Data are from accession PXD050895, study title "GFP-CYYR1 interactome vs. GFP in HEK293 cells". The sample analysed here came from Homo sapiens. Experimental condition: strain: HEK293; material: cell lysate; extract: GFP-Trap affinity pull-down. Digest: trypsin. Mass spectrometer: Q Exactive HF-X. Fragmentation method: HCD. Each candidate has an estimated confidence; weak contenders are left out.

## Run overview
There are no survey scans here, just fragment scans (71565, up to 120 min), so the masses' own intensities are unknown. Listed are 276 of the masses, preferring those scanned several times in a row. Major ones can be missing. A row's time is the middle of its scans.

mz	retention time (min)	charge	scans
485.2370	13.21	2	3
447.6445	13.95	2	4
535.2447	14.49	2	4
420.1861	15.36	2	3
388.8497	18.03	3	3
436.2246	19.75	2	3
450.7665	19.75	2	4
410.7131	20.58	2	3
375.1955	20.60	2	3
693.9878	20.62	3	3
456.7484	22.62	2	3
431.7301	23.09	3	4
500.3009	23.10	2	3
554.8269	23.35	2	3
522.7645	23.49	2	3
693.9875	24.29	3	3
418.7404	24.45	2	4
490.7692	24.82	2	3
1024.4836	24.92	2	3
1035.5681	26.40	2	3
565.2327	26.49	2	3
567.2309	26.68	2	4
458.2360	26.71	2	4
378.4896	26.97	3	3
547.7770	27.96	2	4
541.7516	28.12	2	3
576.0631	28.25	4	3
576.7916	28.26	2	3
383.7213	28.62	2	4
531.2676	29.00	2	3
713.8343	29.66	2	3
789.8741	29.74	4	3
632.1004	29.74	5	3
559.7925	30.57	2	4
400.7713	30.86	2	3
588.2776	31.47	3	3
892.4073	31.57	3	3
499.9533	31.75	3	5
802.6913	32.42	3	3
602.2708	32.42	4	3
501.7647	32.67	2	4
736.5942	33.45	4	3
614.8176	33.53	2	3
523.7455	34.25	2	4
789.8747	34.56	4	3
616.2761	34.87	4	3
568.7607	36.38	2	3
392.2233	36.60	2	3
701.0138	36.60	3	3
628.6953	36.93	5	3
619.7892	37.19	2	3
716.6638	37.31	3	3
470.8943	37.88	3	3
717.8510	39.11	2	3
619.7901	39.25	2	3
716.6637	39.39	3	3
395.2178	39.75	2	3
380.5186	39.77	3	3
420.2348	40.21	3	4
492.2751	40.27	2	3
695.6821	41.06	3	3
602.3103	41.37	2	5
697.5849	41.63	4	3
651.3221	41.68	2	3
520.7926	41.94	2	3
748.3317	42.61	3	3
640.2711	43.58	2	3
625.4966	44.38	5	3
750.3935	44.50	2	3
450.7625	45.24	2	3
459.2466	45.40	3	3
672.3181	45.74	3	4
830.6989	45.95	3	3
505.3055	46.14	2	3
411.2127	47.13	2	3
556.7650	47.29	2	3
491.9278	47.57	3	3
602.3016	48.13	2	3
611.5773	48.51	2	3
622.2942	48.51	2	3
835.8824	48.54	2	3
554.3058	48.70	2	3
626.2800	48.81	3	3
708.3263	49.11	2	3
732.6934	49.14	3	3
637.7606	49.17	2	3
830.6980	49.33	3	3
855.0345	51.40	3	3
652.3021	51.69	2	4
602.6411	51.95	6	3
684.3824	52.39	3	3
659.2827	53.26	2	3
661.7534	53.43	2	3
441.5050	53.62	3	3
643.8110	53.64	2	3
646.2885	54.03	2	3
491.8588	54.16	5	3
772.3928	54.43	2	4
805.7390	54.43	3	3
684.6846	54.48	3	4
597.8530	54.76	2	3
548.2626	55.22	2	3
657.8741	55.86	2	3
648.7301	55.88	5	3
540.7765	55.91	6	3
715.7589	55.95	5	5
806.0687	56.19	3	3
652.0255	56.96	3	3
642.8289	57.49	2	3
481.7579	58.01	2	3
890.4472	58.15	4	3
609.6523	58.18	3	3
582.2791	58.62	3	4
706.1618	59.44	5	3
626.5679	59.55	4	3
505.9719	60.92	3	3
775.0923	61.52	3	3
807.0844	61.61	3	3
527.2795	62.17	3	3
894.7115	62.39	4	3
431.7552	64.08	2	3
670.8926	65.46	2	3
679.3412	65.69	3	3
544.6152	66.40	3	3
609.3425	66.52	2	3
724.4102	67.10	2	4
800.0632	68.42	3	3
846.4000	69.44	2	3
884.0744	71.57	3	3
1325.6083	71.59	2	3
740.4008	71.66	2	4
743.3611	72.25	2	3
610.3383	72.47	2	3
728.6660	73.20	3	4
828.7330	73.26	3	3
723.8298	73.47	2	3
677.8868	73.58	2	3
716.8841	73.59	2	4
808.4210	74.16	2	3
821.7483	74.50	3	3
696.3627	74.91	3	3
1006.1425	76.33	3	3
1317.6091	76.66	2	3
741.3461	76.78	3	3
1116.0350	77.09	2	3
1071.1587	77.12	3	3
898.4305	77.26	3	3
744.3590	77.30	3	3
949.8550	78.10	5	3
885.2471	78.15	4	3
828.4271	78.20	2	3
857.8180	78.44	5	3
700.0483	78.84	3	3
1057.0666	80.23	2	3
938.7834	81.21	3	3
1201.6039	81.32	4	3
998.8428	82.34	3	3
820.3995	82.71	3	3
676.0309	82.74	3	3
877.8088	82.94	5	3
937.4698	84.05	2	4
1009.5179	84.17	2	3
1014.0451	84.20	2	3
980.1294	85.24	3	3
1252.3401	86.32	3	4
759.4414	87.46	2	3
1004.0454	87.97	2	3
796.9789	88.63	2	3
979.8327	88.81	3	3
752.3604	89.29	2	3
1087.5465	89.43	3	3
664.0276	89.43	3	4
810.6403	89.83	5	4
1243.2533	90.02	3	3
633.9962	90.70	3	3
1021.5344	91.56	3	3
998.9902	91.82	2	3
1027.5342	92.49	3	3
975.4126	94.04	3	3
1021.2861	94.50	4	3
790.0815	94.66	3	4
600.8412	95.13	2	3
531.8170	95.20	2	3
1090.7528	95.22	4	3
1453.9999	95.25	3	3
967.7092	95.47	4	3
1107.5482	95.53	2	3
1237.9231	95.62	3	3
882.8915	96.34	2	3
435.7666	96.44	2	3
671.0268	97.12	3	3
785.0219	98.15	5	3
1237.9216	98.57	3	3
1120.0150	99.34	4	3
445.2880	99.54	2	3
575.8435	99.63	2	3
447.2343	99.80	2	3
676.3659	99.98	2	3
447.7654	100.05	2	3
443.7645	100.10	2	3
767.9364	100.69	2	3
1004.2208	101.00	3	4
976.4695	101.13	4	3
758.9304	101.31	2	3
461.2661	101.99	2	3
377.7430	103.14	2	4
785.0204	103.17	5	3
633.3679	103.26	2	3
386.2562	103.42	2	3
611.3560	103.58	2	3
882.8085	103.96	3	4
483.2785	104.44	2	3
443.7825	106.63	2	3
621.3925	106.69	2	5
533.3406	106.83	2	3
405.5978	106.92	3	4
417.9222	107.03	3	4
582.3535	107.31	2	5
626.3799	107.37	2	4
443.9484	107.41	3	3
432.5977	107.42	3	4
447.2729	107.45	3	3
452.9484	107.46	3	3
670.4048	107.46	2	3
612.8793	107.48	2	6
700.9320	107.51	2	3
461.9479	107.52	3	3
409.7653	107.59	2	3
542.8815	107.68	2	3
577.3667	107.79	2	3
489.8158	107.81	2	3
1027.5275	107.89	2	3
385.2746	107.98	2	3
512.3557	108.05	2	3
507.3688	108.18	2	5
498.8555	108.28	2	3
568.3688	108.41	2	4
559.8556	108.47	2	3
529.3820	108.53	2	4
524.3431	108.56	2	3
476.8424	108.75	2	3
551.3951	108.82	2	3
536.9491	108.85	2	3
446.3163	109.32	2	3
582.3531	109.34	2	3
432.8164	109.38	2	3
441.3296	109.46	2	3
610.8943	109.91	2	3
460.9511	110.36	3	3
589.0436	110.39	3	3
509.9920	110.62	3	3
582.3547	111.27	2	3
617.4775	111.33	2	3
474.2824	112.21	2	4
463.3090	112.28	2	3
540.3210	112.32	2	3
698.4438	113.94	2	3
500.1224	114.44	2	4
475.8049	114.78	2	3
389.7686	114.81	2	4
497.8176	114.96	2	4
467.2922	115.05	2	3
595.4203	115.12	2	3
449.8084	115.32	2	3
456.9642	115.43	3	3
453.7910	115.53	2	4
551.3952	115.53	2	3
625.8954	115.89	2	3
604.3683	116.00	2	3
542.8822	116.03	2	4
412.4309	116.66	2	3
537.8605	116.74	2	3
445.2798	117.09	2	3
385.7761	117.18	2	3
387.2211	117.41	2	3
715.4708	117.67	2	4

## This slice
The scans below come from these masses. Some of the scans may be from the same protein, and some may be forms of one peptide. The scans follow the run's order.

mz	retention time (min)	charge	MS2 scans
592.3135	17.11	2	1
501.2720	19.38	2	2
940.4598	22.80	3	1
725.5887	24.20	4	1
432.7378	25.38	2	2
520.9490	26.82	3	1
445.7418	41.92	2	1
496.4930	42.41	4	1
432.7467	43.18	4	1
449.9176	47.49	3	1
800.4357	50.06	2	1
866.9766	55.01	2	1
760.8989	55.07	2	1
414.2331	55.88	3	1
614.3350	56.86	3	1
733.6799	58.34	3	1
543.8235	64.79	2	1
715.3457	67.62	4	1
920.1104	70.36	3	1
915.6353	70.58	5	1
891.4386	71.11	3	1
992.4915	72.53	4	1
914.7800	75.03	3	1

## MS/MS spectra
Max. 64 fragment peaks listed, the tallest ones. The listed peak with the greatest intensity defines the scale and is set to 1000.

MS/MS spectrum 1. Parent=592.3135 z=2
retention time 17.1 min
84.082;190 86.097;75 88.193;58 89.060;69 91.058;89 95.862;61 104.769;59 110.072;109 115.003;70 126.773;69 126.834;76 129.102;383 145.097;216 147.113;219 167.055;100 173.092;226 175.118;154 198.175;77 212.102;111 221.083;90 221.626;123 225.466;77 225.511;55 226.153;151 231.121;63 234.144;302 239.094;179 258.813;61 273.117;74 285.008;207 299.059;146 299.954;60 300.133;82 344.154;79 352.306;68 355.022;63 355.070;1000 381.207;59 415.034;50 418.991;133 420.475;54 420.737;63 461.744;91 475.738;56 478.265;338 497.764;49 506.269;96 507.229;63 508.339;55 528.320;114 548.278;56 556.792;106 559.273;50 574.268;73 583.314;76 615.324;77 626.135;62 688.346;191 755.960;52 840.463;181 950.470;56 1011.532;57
Proposed peptide: ATGNPKHPFSK [confident]
Interpreted peaks:
mz,ion
147.11,y1
234.14,y2
381.21,y3
478.27,y4
615.32,y5
840.46,y7
420.74,y7++
1011.53,y9
506.27,y9++
556.79,y10++
173.09,b2
344.15,b4
950.47,b9
475.74,b9++
129.10,y1-H2O
497.76,y9-NH3++
548.28,y10-NH3++
212.10,b3-H2O
688.35,b7-H2O
145.10,a2
583.31,precursor-H2O++
273.12,internal-TGN
84.08,imm. K-NH3
110.07,imm. H

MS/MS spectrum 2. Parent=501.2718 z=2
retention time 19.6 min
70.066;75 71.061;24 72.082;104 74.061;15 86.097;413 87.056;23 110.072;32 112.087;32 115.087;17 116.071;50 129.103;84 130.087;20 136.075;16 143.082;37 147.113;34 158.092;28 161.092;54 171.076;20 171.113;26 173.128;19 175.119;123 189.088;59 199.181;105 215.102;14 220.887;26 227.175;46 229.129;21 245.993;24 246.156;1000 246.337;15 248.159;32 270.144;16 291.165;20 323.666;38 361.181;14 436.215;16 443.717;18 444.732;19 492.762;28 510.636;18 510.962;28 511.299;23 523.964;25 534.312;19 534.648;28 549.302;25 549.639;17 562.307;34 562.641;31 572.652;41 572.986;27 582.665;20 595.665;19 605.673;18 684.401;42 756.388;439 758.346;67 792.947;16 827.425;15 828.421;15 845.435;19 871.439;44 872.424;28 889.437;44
Proposed peptide: ILEREDAR [confident]
Interpreted peaks:
mz,ion
175.12,y1
246.16,y2
361.18,y3
323.67,y5++
444.73,y7++
227.18,b2
756.39,b6
827.43,b7
158.09,y1-NH3
229.13,y2-NH3
758.35,y6-NH3
436.22,y7-NH3++
199.18,a2
492.76,precursor-NH3++
86.10,imm. L/I
112.09,imm. R-NH3
828.42,b7 isotope

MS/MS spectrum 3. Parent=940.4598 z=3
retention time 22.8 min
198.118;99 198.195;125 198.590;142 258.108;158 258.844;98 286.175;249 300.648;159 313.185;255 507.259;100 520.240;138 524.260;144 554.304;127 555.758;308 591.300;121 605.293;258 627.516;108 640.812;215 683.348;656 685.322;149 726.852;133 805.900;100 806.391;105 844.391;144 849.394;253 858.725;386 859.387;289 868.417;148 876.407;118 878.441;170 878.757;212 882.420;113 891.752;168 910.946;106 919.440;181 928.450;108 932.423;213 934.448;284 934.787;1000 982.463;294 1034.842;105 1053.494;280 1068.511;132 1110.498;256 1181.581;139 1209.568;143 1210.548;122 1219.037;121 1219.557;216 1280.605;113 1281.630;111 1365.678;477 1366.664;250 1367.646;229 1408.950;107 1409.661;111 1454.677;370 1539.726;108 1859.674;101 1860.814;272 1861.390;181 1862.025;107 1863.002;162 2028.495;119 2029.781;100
Proposed peptide: GEAAAERPGEAAVASSPSKANGQENGHVK [confident]
Interpreted peaks:
mz,ion
554.30,y5
683.35,y6
868.42,y8
982.46,y9
1053.49,y10
1181.58,y11
591.30,y11++
1365.68,y13
726.85,y14++
1539.73,y15
805.90,y16++
1281.63,y26++
258.11,b3
685.32,b7
520.24,b11++
1110.50,b12
555.76,b12++
1209.57,b13
605.29,b13++
1280.61,b14
640.81,b14++
1367.65,b15
1454.68,b16
919.44,b20++
882.42,y18-NH3++
910.95,b20-NH3++
1210.55,b26-NH3++
934.45,precursor-H2O+++
934.79,precursor-NH3+++
313.19,internal-PSK

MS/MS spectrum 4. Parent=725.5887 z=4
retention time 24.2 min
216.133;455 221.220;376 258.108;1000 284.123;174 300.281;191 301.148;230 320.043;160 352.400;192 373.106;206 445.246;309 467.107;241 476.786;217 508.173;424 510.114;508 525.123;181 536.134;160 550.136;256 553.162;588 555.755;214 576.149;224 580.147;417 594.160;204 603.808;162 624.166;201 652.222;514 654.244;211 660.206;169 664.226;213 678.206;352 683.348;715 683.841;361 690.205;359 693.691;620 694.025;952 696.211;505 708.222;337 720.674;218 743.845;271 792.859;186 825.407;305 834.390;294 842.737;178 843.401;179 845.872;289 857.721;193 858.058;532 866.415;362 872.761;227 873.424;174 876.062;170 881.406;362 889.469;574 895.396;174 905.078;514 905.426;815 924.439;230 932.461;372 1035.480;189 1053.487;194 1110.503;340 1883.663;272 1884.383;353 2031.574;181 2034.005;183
Proposed peptide: GEAAAERPGEAAVASS[Phospho]PSKANGQENGHVK [possible] / GEAAAERPGEAAVASSPS[Phospho]KANGQENGHVK [unlikely] / GEAAAERPGEAAVAS[Phospho]SPSKANGQENGHVK [unlikely]
The doubt is over which residue is modified.
Interpreted peaks (first sequence):
mz,ion
683.35,y6
1053.49,y10
845.87,y16++
895.40,y17++
857.72,y25+++
881.41,y26+++
905.08,y27+++
258.11,b3
1110.50,b12
555.76,b12++
1035.48,y10-H2O
858.06,y25+++ isotope

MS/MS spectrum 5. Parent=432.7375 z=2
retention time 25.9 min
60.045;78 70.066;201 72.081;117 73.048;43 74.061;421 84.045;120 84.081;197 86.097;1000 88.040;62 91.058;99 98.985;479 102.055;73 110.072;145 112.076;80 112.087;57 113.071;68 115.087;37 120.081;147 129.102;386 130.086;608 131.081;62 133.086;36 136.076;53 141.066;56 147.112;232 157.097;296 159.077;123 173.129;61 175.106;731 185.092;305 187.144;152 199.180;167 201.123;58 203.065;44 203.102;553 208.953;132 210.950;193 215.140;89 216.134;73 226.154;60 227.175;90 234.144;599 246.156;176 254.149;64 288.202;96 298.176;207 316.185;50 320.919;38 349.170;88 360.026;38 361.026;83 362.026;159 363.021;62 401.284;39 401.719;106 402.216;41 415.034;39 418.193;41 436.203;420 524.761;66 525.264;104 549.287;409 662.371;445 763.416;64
Proposed peptide: TTLISDSK [confident]
Interpreted peaks:
mz,ion
147.11,y1
234.14,y2
349.17,y3
436.20,y4
549.29,y5
662.37,y6
763.42,y7
203.10,b2
316.19,b3
129.10,y1-H2O
130.09,y1-NH3
216.13,y2-H2O
418.19,y4-H2O
185.09,b2-H2O
298.18,b3-H2O
74.06,a1
175.11,a2
173.13,internal-IS-CO
187.14,internal-TL-CO
199.18,internal-LI-CO
201.12,internal-IS
203.07,internal-SD
215.14,internal-TL
227.18,internal-LI
60.05,imm. S
84.08,imm. K-NH3
86.10,imm. L/I
88.04,imm. D

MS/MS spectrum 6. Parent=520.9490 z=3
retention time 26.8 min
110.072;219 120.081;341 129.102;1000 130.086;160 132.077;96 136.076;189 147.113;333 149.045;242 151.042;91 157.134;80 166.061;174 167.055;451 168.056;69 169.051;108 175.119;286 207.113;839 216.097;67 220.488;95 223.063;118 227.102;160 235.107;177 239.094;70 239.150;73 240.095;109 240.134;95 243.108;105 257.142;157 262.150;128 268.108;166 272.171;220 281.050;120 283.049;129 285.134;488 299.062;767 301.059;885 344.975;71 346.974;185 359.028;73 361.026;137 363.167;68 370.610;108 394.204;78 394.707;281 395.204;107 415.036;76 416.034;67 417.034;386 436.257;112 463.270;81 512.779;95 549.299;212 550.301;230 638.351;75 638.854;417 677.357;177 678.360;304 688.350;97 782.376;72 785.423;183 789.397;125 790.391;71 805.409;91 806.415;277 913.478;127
Proposed peptide: FHPELSKEHAPIR [possible]
Interpreted peaks:
mz,ion
175.12,y1
638.85,y11++
285.13,b2
257.14,a2
110.07,imm. H
120.08,imm. F

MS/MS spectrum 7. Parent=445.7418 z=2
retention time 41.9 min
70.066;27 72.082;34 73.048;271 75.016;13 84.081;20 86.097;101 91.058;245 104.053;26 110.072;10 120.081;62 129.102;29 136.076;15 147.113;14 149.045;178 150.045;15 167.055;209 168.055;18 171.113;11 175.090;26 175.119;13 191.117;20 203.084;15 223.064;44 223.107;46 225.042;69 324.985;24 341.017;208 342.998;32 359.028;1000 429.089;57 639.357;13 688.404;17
Proposed peptide: MAELGLTR [probable]
Interpreted peaks:
mz,ion
175.12,y1
688.40,y6
203.08,b2
175.09,a2
86.10,imm. L/I
104.05,imm. M

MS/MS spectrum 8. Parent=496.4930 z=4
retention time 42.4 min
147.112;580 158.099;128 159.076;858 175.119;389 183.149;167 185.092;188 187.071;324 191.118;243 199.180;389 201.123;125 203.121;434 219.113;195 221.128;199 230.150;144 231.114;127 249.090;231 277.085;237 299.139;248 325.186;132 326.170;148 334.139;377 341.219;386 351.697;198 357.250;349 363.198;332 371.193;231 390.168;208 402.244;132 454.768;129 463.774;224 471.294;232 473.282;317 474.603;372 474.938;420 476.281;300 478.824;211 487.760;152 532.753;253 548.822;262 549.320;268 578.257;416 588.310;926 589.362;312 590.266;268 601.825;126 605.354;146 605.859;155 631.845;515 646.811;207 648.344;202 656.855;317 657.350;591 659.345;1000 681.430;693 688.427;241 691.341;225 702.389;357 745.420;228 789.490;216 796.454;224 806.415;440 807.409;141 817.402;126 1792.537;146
Proposed peptide: RYEEILDAREEEMTAK [probable]
Interpreted peaks:
mz,ion
147.11,y1
532.75,y9++
590.27,y10++
646.81,y11++
578.26,b4
691.34,b5
201.12,y2-NH3
Likely also present: M[Oxidation]EIATKDPLNPIK (3+), giving b2 277.09, y3 357.25, b3 390.17, y4 471.29, y6 681.43, y7 796.45

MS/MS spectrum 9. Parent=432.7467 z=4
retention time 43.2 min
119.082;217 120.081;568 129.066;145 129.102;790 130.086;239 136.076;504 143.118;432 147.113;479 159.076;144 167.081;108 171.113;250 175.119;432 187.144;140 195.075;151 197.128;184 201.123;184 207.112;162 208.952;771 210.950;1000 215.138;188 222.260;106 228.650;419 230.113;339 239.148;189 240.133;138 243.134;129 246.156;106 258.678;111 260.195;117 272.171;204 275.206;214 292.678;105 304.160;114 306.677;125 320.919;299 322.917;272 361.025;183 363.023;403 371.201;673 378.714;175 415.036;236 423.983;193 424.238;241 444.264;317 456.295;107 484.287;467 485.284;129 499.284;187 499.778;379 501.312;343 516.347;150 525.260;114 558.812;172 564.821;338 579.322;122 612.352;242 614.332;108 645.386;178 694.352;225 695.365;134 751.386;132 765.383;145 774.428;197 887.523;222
Proposed peptide: VRDLQTQLEELQKK [confident]
Interpreted peaks:
mz,ion
147.11,y1
275.21,y2
516.35,y4
258.68,y4++
645.39,y5
774.43,y6
887.52,y7
444.26,y7++
558.81,y9++
371.20,b3
484.29,b4
612.35,b5
306.68,b5++
129.10,y1-H2O
130.09,y1-NH3
378.71,y6-H2O++
499.28,y8-H2O++
499.78,y8-NH3++
614.33,y10-NH3++
239.15,b2-NH3
120.08,b2-NH3++
456.30,a4

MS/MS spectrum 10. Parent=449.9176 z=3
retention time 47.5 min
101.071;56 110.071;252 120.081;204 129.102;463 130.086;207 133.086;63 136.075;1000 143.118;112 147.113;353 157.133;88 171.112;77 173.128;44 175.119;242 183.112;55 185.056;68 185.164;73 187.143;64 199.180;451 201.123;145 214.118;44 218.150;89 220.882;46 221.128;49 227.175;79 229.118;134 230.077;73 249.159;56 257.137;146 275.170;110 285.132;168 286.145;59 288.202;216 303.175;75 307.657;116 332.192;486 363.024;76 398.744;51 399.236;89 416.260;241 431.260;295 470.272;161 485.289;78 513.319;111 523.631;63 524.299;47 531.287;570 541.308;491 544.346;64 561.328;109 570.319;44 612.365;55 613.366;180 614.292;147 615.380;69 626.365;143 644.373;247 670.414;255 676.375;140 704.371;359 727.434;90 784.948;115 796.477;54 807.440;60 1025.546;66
Proposed peptide: RLEAAYLDLQR [confident]
Interpreted peaks:
mz,ion
175.12,y1
303.18,y2
416.26,y3
531.29,y4
644.37,y5
807.44,y6
399.24,b3
470.27,b4
541.31,b5
704.37,b6
626.37,y5-H2O
676.38,a6
101.07,imm. Q
136.08,imm. Y

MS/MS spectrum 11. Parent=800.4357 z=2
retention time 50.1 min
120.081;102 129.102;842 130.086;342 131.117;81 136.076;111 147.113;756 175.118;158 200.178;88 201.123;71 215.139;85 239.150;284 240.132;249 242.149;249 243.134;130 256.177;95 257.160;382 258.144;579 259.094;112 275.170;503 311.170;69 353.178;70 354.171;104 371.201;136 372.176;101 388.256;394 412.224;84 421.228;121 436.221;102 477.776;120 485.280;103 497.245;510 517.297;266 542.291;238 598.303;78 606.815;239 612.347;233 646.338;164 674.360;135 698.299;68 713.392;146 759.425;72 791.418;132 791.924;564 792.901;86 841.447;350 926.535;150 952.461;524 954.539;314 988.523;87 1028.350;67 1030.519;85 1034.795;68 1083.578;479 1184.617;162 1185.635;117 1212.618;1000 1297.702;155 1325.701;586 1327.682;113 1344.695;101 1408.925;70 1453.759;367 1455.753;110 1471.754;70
Against scan 9, the neutral mass is about 128.10 Da lighter. Recurring here: that scan's b3, b5 and y1. Moved by the same mass: scan 9's y4 to 388.26 (y3 here), y5 to 517.30 (y4 here), y6 to 646.34 (y5 here), y7 to 759.43 (y6 here).
Proposed peptide: VRDLQTQLEELQK [confident]
Interpreted peaks:
mz,ion
147.11,y1
275.17,y2
388.26,y3
517.30,y4
646.34,y5
759.43,y6
988.52,y8
1344.70,y11
256.18,b2
371.20,b3
612.35,b5
713.39,b6
841.45,b7
421.23,b7++
954.54,b8
477.78,b8++
1083.58,b9
542.29,b9++
1212.62,b10
606.82,b10++
1325.70,b11
1453.76,b12
129.10,y1-H2O
130.09,y1-NH3
257.16,y2-H2O
258.14,y2-NH3
1327.68,y11-NH3
239.15,b2-NH3
354.17,b3-NH3
412.22,b7-H2O++
598.30,b10-NH3++
926.54,a8
1184.62,a10
1297.70,a11
791.92,precursor-NH3++
215.14,internal-LE-CO
242.15,internal-LQ
243.13,internal-LE
259.09,internal-EE
372.18,internal-LEE

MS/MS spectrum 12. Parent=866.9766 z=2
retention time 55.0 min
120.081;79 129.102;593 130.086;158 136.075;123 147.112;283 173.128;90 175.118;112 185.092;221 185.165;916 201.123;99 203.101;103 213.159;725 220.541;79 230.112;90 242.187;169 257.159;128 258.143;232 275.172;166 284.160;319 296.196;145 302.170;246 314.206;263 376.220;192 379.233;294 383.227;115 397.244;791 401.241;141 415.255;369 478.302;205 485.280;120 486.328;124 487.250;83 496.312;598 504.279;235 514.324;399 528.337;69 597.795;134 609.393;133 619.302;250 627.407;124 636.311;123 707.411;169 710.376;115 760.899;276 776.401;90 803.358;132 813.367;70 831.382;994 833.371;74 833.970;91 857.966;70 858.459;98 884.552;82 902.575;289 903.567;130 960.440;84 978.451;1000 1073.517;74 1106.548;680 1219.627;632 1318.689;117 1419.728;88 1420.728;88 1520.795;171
Proposed peptide: VITTVLKFPDDQTQK [confident]
Interpreted peaks:
mz,ion
147.11,y1
275.17,y2
376.22,y3
504.28,y4
619.30,y5
831.38,y7
978.45,y8
1106.55,y9
1219.63,y10
1318.69,y11
710.38,y12++
1520.80,y13
760.90,y13++
213.16,b2
314.21,b3
415.26,b4
514.32,b5
627.41,b6
902.58,b8
129.10,y1-H2O
130.09,y1-NH3
257.16,y2-H2O
258.14,y2-NH3
487.25,y4-NH3
813.37,y7-H2O
960.44,y8-H2O
296.20,b3-H2O
397.24,b4-H2O
496.31,b5-H2O
609.39,b6-H2O
884.55,b8-H2O
185.17,a2
486.33,a5
857.97,precursor-H2O++
858.46,precursor-NH3++
173.13,internal-TV-CO
185.09,internal-TT-H2O
201.12,internal-TV
203.10,internal-TT
230.11,internal-QT
242.19,internal-LK
284.16,internal-TTV-H2O
302.17,internal-TTV
120.08,imm. F

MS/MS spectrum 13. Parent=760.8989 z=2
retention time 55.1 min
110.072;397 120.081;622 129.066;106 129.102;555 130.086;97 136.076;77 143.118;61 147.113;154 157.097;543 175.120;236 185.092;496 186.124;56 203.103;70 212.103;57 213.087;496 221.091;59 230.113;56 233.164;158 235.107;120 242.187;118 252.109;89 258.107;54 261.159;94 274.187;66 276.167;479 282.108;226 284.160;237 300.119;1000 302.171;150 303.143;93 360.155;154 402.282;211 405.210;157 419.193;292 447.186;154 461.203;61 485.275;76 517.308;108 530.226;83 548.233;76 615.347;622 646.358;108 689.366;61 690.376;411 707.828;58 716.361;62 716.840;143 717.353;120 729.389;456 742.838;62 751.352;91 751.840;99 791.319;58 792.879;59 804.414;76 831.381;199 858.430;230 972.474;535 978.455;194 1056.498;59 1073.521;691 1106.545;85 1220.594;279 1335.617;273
Against scan 12, the neutral mass is about 212.16 Da lighter. The peaks in common include scan 12's y1, y7, y8 and y9. Moved by the same mass: scan 12's b4 to 203.10 (b2 here), b5 to 302.17 (b3 here).
Proposed peptide: TTVLKFPDDQTQK [confident]
Interpreted peaks:
mz,ion
147.11,y1
831.38,y7
978.46,y8
1106.55,y9
203.10,b2
302.17,b3
129.10,y1-H2O
130.09,y1-NH3
185.09,b2-H2O
284.16,b3-H2O
120.08,imm. F

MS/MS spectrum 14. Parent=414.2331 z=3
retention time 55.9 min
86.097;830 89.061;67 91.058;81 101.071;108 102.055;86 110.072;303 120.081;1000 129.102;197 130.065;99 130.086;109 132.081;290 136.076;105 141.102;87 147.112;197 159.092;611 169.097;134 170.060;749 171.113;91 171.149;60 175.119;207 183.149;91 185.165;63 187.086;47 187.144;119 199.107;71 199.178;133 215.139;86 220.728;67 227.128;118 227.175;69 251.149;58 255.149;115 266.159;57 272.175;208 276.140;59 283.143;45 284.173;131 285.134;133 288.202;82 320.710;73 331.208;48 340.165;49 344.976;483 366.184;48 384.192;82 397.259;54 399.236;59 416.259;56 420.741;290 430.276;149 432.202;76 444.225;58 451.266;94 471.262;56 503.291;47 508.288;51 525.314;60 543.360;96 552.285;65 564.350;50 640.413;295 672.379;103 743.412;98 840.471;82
Proposed peptide: WITPAFQIHK [confident]
Interpreted peaks:
mz,ion
147.11,y1
284.17,y2
397.26,y3
525.31,y4
672.38,y5
743.41,y6
840.47,y7
420.74,y7++
471.26,y8++
129.10,y1-H2O
130.09,y1-NH3
266.16,y2-H2O
508.29,y4-NH3
272.18,a2
141.10,internal-PA-CO
169.10,internal-PA
171.11,internal-TP-CO
187.14,internal-IT-CO
199.11,internal-TP
215.14,internal-IT
251.15,internal-IH
444.23,internal-PAFQ
86.10,imm. L/I
101.07,imm. Q
110.07,imm. H
120.08,imm. F
159.09,imm. W

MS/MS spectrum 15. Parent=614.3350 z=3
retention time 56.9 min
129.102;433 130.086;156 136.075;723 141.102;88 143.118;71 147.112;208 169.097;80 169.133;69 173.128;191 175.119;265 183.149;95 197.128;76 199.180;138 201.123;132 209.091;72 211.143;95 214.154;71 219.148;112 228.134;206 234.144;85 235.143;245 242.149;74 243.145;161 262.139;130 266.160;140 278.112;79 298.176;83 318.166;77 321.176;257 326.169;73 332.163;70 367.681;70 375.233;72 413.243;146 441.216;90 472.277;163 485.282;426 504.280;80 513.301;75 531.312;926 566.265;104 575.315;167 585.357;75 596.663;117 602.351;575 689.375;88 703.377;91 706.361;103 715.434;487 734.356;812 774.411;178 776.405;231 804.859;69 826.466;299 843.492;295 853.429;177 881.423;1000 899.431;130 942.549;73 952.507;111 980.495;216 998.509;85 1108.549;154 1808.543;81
Proposed peptide: EPGGRSPAFVQLAPLSSK [probable]
Interpreted peaks:
mz,ion
147.11,y1
234.14,y2
321.18,y3
531.31,y5
266.16,y5++
602.35,y6
715.43,y7
843.49,y8
899.43,b9
998.51,b10
129.10,y1-H2O
130.09,y1-NH3
513.30,y5-H2O
826.47,y8-NH3
413.24,y8-H2O++
209.09,b2-H2O
566.27,b6-H2O
332.16,b7-H2O++
734.36,b8-H2O
367.68,b8-H2O++
881.42,b9-H2O
441.22,b9-H2O++
980.50,b10-H2O
1108.55,b11-H2O
141.10,internal-PA-CO
169.10,internal-PA
173.13,internal-LS-CO
183.15,internal-PL-CO
201.12,internal-LS
211.14,internal-PL
214.15,internal-QL-CO
228.13,internal-VQ
242.15,internal-QL
298.18,internal-PLS

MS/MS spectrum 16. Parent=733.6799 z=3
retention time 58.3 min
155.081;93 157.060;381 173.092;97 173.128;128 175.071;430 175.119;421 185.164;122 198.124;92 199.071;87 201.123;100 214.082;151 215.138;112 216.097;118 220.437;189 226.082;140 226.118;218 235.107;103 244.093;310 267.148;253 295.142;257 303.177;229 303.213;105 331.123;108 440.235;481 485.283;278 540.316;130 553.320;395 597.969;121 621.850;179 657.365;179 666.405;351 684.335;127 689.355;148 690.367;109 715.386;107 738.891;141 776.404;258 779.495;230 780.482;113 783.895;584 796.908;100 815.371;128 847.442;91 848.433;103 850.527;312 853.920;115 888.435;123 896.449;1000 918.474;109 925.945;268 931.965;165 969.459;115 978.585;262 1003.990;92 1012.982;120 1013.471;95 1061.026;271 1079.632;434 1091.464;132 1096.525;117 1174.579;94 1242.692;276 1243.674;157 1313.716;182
Proposed peptide: SSSSGSDDYAYTQALLLHQR [confident]
Interpreted peaks:
mz,ion
175.12,y1
303.18,y2
440.24,y3
553.32,y4
666.41,y5
779.50,y6
850.53,y7
978.59,y8
1079.63,y9
540.32,y9++
1242.69,y10
621.85,y10++
1313.72,y11
657.37,y11++
738.89,y12++
853.92,y14++
925.95,y16++
969.46,y17++
175.07,b2
1012.98,b19++
888.44,y15-H2O++
1003.99,y18-H2O++
157.06,b2-H2O
244.09,b3-H2O
331.12,b4-H2O
235.11,internal-YA

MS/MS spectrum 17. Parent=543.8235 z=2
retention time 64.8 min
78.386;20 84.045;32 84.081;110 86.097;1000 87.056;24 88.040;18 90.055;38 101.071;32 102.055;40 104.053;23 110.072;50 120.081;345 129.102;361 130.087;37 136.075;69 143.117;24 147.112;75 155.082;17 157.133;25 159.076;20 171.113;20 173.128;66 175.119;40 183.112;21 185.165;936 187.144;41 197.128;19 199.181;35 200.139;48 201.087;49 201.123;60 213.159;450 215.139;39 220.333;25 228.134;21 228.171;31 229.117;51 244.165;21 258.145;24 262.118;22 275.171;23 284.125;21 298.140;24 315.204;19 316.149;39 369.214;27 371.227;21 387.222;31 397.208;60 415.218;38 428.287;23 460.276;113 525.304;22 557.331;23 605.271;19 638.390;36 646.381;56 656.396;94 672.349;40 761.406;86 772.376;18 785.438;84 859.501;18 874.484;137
Proposed peptide: LVLDSVKLEA [confident]
Interpreted peaks:
mz,ion
90.06,y1
460.28,y4
646.38,y6
761.41,y7
874.48,y8
213.16,b2
201.09,y2-H2O
185.17,a2
201.12,internal-LD-CO
228.17,internal-VK
229.12,internal-LD
298.14,internal-LDS-H2O
315.20,internal-SVK
316.15,internal-LDS
371.23,internal-KLE
415.22,internal-VLDS
428.29,internal-SVKL
84.05,imm. E-H2O
84.08,imm. K-NH3
86.10,imm. L/I
88.04,imm. D
102.06,imm. E

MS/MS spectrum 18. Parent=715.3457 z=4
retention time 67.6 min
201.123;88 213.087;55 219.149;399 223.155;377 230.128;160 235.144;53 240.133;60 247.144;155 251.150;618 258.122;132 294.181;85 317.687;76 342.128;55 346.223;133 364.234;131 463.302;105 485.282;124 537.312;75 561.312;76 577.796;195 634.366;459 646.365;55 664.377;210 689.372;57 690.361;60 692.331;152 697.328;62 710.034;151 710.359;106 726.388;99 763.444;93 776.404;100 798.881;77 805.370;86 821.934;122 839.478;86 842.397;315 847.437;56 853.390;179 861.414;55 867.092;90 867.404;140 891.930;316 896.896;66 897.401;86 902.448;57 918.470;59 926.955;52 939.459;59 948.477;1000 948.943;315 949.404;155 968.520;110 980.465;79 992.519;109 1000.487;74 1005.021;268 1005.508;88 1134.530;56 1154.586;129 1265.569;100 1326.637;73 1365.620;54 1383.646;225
Proposed peptide: AWNNQVCCKDLWYLETEKPPPPAR [possible]
Interpreted peaks:
mz,ion
537.31,y5
634.37,y6
317.69,y6++
561.31,y10++
258.12,b2
690.36,y12-H2O++
230.13,a2
Likely also present: HLLVSNVGGDGEEIERFFK (3+), giving b2 251.15, y2 294.18, b3 364.23, b4 463.30, b6 664.38, y5 726.39, b7 763.44, y6 839.48, y7 968.52, b10 992.52, y9 1154.59, y11 1326.64, y12 1383.65

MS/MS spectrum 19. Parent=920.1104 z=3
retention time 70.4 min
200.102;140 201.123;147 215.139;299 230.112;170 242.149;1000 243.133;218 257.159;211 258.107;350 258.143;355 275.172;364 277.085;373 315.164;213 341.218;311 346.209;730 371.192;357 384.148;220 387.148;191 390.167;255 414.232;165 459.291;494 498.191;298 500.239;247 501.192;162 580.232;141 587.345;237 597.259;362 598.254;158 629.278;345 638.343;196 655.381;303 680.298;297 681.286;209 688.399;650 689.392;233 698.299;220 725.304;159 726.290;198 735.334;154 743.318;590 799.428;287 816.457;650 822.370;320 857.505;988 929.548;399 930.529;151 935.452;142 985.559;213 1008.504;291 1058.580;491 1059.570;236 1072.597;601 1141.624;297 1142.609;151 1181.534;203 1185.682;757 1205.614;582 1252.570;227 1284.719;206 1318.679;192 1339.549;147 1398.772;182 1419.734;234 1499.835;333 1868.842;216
Proposed peptide: LEQEENPGNDNVTIM[Oxidation]ELQTQLAQK [confident]
Interpreted peaks:
mz,ion
275.17,y2
346.21,y3
459.29,y4
587.35,y5
688.40,y6
816.46,y7
929.55,y8
1058.58,y9
1205.61,y10
1318.68,y11
1419.73,y12
1008.50,y18++
243.13,b2
371.19,b3
500.24,b4
629.28,b5
743.32,b6
257.16,y2-H2O
258.14,y2-NH3
799.43,y7-NH3
1141.62,y10-CH4SO
725.30,b6-H2O
726.29,b6-NH3
822.37,b7-H2O
215.14,a2
200.10,internal-AQ
201.12,internal-VT
230.11,internal-QT
258.11,internal-EQ
277.09,internal-M[Oxidation]E
315.16,internal-NVT
384.15,internal-PGND
387.15,internal-EQE
390.17,internal-IM[Oxidation]E
414.23,internal-TQLA
498.19,internal-PGNDN
501.19,internal-QEEN
597.26,internal-PGNDNV
Likely also present: LQVTNVLSQPLTQATVK (2+), giving b2 242.15, b3 341.22, y8 857.51, y9 985.56, y10 1072.60, y11 1185.68, y14 1499.84

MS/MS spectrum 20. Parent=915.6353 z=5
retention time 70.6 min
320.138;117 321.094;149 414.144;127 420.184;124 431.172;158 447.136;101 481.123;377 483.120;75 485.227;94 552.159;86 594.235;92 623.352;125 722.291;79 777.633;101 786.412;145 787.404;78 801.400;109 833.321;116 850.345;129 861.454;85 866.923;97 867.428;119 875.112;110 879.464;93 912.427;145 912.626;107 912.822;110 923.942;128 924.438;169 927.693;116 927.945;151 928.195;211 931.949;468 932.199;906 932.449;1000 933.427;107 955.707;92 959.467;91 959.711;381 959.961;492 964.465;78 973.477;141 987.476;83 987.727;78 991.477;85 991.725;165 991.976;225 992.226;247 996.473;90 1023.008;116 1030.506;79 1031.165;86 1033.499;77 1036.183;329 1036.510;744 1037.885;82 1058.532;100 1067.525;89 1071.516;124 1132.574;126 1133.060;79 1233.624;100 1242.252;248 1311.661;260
Proposed peptide: MNGQYQQPTDSLNNDNKYSLFAVVNHQGTLESGHYTSFIR [probable]
Interpreted peaks:
mz,ion
623.35,y5
786.41,y6
1067.53,y9
866.92,y15++
923.94,y16++
973.48,y17++
1023.01,y18++
1058.53,y19++
1242.25,y33+++
431.17,b4
594.24,b5
722.29,b6
850.35,b7
964.47,y17-H2O++
414.14,b4-NH3
833.32,b7-NH3
867.43,y15++ isotope
924.44,y16++ isotope

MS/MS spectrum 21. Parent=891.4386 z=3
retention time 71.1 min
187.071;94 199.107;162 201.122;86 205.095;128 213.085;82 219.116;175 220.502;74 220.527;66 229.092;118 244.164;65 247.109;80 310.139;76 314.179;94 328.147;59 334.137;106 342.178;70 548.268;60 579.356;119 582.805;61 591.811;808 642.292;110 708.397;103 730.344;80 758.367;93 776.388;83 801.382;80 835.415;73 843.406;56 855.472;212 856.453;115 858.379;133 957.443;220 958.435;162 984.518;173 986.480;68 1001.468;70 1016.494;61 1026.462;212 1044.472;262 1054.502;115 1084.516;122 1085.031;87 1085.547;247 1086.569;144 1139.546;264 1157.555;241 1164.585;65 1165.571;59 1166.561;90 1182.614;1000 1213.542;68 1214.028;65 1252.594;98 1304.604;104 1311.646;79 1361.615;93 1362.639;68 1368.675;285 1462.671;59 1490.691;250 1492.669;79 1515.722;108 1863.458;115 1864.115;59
Proposed peptide: GGNLYHTDVSLFGEPTEFEYLRK [confident]
Interpreted peaks:
mz,ion
579.36,y4
708.40,y5
855.47,y6
984.52,y7
1085.55,y8
1182.61,y9
591.81,y9++
1311.65,y10
1368.68,y11
1515.72,y12
758.37,y12++
1084.52,y18++
229.09,b3
342.18,b4
642.29,b6
858.38,b8
957.44,b9
1044.47,b10
1157.56,b11
1304.60,b12
1490.69,b14
1164.59,y9-H2O
1165.57,y9-NH3
582.81,y9-H2O++
1026.46,b10-H2O
1139.55,b11-H2O
314.18,a4
187.07,internal-GE
199.11,internal-PT
201.12,internal-SL
205.10,internal-FG
310.14,internal-EPT-H2O
328.15,internal-EPT
334.14,internal-FGE

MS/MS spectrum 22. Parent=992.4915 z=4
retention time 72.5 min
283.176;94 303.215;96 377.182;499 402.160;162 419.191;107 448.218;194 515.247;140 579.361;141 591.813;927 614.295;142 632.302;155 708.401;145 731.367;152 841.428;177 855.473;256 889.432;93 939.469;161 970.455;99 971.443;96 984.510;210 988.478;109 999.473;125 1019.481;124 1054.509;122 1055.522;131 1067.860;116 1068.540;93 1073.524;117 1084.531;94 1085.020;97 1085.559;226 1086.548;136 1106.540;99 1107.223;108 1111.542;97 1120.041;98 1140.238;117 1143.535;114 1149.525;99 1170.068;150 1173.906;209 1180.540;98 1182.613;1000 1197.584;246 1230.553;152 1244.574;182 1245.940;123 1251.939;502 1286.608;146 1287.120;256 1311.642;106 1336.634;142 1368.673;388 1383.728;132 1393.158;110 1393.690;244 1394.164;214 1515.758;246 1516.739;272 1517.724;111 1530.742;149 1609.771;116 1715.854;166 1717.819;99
Against scan 21, the neutral mass is about 1294.64 Da heavier. Shared peaks include scan 21's y6, y7, y8, y9, y9++, y10, y11 and y18++.
Proposed peptide: NVYATTVGTPYKGGNLYHTDVSLFGEPTEFEYLRK [confident]
Interpreted peaks:
mz,ion
303.22,y2
579.36,y4
708.40,y5
855.47,y6
984.51,y7
1085.56,y8
1182.61,y9
591.81,y9++
1311.64,y10
1368.67,y11
1515.76,y12
1715.85,y14
1084.53,y18++
1336.63,y23++
988.48,y25+++
1530.74,y26++
1054.51,y27+++
1609.77,y28++
1073.52,y28+++
1106.54,y29+++
1140.24,y30+++
1173.91,y31+++
1197.58,y32+++
1251.94,y33+++
377.18,b3
448.22,b4
1170.07,b22++
1393.16,b26++
1068.54,y8-NH3
632.30,b6-H2O
731.37,b7-H2O
889.43,b9-H2O
419.19,internal-GTPY

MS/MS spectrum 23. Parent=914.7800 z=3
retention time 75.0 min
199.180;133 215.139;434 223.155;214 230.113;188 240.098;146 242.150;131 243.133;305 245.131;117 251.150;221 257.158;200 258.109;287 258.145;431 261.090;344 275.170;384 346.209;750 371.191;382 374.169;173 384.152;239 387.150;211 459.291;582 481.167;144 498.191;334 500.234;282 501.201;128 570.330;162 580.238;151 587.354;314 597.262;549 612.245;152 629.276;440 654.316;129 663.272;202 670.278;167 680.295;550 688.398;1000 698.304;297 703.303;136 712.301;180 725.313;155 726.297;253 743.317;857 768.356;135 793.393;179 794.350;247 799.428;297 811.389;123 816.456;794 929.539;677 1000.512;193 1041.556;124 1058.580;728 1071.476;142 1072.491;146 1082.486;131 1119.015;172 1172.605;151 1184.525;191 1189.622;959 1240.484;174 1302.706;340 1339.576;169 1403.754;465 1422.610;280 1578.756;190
Relative to scan 19, this peptide measures about 15.99 Da lighter. The peaks in common include scan 19's y2, y3, y4, y5, y6, y7, y8 and y9. Moved by the same mass, divided by the ion's charge: scan 19's y10 to 1189.62, y11 to 1302.71, y12 to 1403.75, y18++ to 1000.51.
Proposed peptide: LEQEENPGNDNVTIMELQTQLAQK [confident]
Interpreted peaks:
mz,ion
275.17,y2
346.21,y3
459.29,y4
587.35,y5
688.40,y6
816.46,y7
929.54,y8
1058.58,y9
1189.62,y10
1302.71,y11
1403.75,y12
1000.51,y18++
243.13,b2
371.19,b3
500.23,b4
629.28,b5
743.32,b6
1339.58,b12
257.16,y2-H2O
258.15,y2-NH3
570.33,y5-NH3
799.43,y7-NH3
1041.56,y9-NH3
1172.61,y10-NH3
612.25,b5-NH3
725.31,b6-H2O
726.30,b6-NH3
1422.61,b13-H2O
215.14,a2
230.11,internal-QT
240.10,internal-EQ-H2O
242.15,internal-LQ
245.13,internal-IM
258.11,internal-EQ
261.09,internal-ME
384.15,internal-PGND
387.15,internal-EQE
498.19,internal-PGNDN
597.26,internal-PGNDNV

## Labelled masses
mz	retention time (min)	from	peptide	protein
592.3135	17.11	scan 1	ATGNPKHPFSK	IDE
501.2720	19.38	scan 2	ILEREDAR	GOLGA4
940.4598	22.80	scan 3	GEAAAERPGEAAVASSPSKANGQENGHVK	MARCKS
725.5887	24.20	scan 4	GEAAAERPGEAAVASS[Phospho]PSKANGQENGHVK (only a guess)	MARCKS, if the peptide is right
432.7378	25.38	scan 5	TTLISDSK	GOLGA4
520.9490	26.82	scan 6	FHPELSKEHAPIR (uncertain)	MYCBP2, if the peptide is right
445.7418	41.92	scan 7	MAELGLTR	ASB6
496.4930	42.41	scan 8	RYEEILDAREEEMTAK	GOLGA4
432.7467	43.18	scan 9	VRDLQTQLEELQKK	GOLGA4
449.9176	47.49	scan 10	RLEAAYLDLQR	TBCA
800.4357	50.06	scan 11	VRDLQTQLEELQK	GOLGA4
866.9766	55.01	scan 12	VITTVLKFPDDQTQK	GOLGA4
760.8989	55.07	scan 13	TTVLKFPDDQTQK	GOLGA4
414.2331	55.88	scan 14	WITPAFQIHK	DUSP12
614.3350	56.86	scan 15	EPGGRSPAFVQLAPLSSK	HCFC1
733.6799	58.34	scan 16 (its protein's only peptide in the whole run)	SSSSGSDDYAYTQALLLHQR	TAB3 (rests on one peptide)
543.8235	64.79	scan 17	LVLDSVKLEA	TBCA
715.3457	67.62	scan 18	AWNNQVCCKDLWYLETEKPPPPAR (uncertain)	HCFC1, if the peptide is right
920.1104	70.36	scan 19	LEQEENPGNDNVTIM[Oxidation]ELQTQLAQK	GOLGA4
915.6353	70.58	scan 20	MNGQYQQPTDSLNNDNKYSLFAVVNHQGTLESGHYTSFIR	USP22
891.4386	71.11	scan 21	GGNLYHTDVSLFGEPTEFEYLRK	GOLGA4
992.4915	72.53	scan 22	NVYATTVGTPYKGGNLYHTDVSLFGEPTEFEYLRK	GOLGA4
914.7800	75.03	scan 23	LEQEENPGNDNVTIMELQTQLAQK	GOLGA4

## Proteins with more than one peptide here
- Scans 2, 5, 8, 9, 11, 12, 13, 19, 21, 22 and 23: 10 peptides of Golgin subfamily A member 4 (GOLGA4, Q13439). These scans cover residues 2058-2087, 2092-2123, 2146-2180 and 2197-2219 of its 2230 residues.
- Scans 10 and 17: 2 peptides of Tubulin-specific chaperone A (TBCA, O75347). These scans cover residues 70-80 and 99-108 of its 108 residues.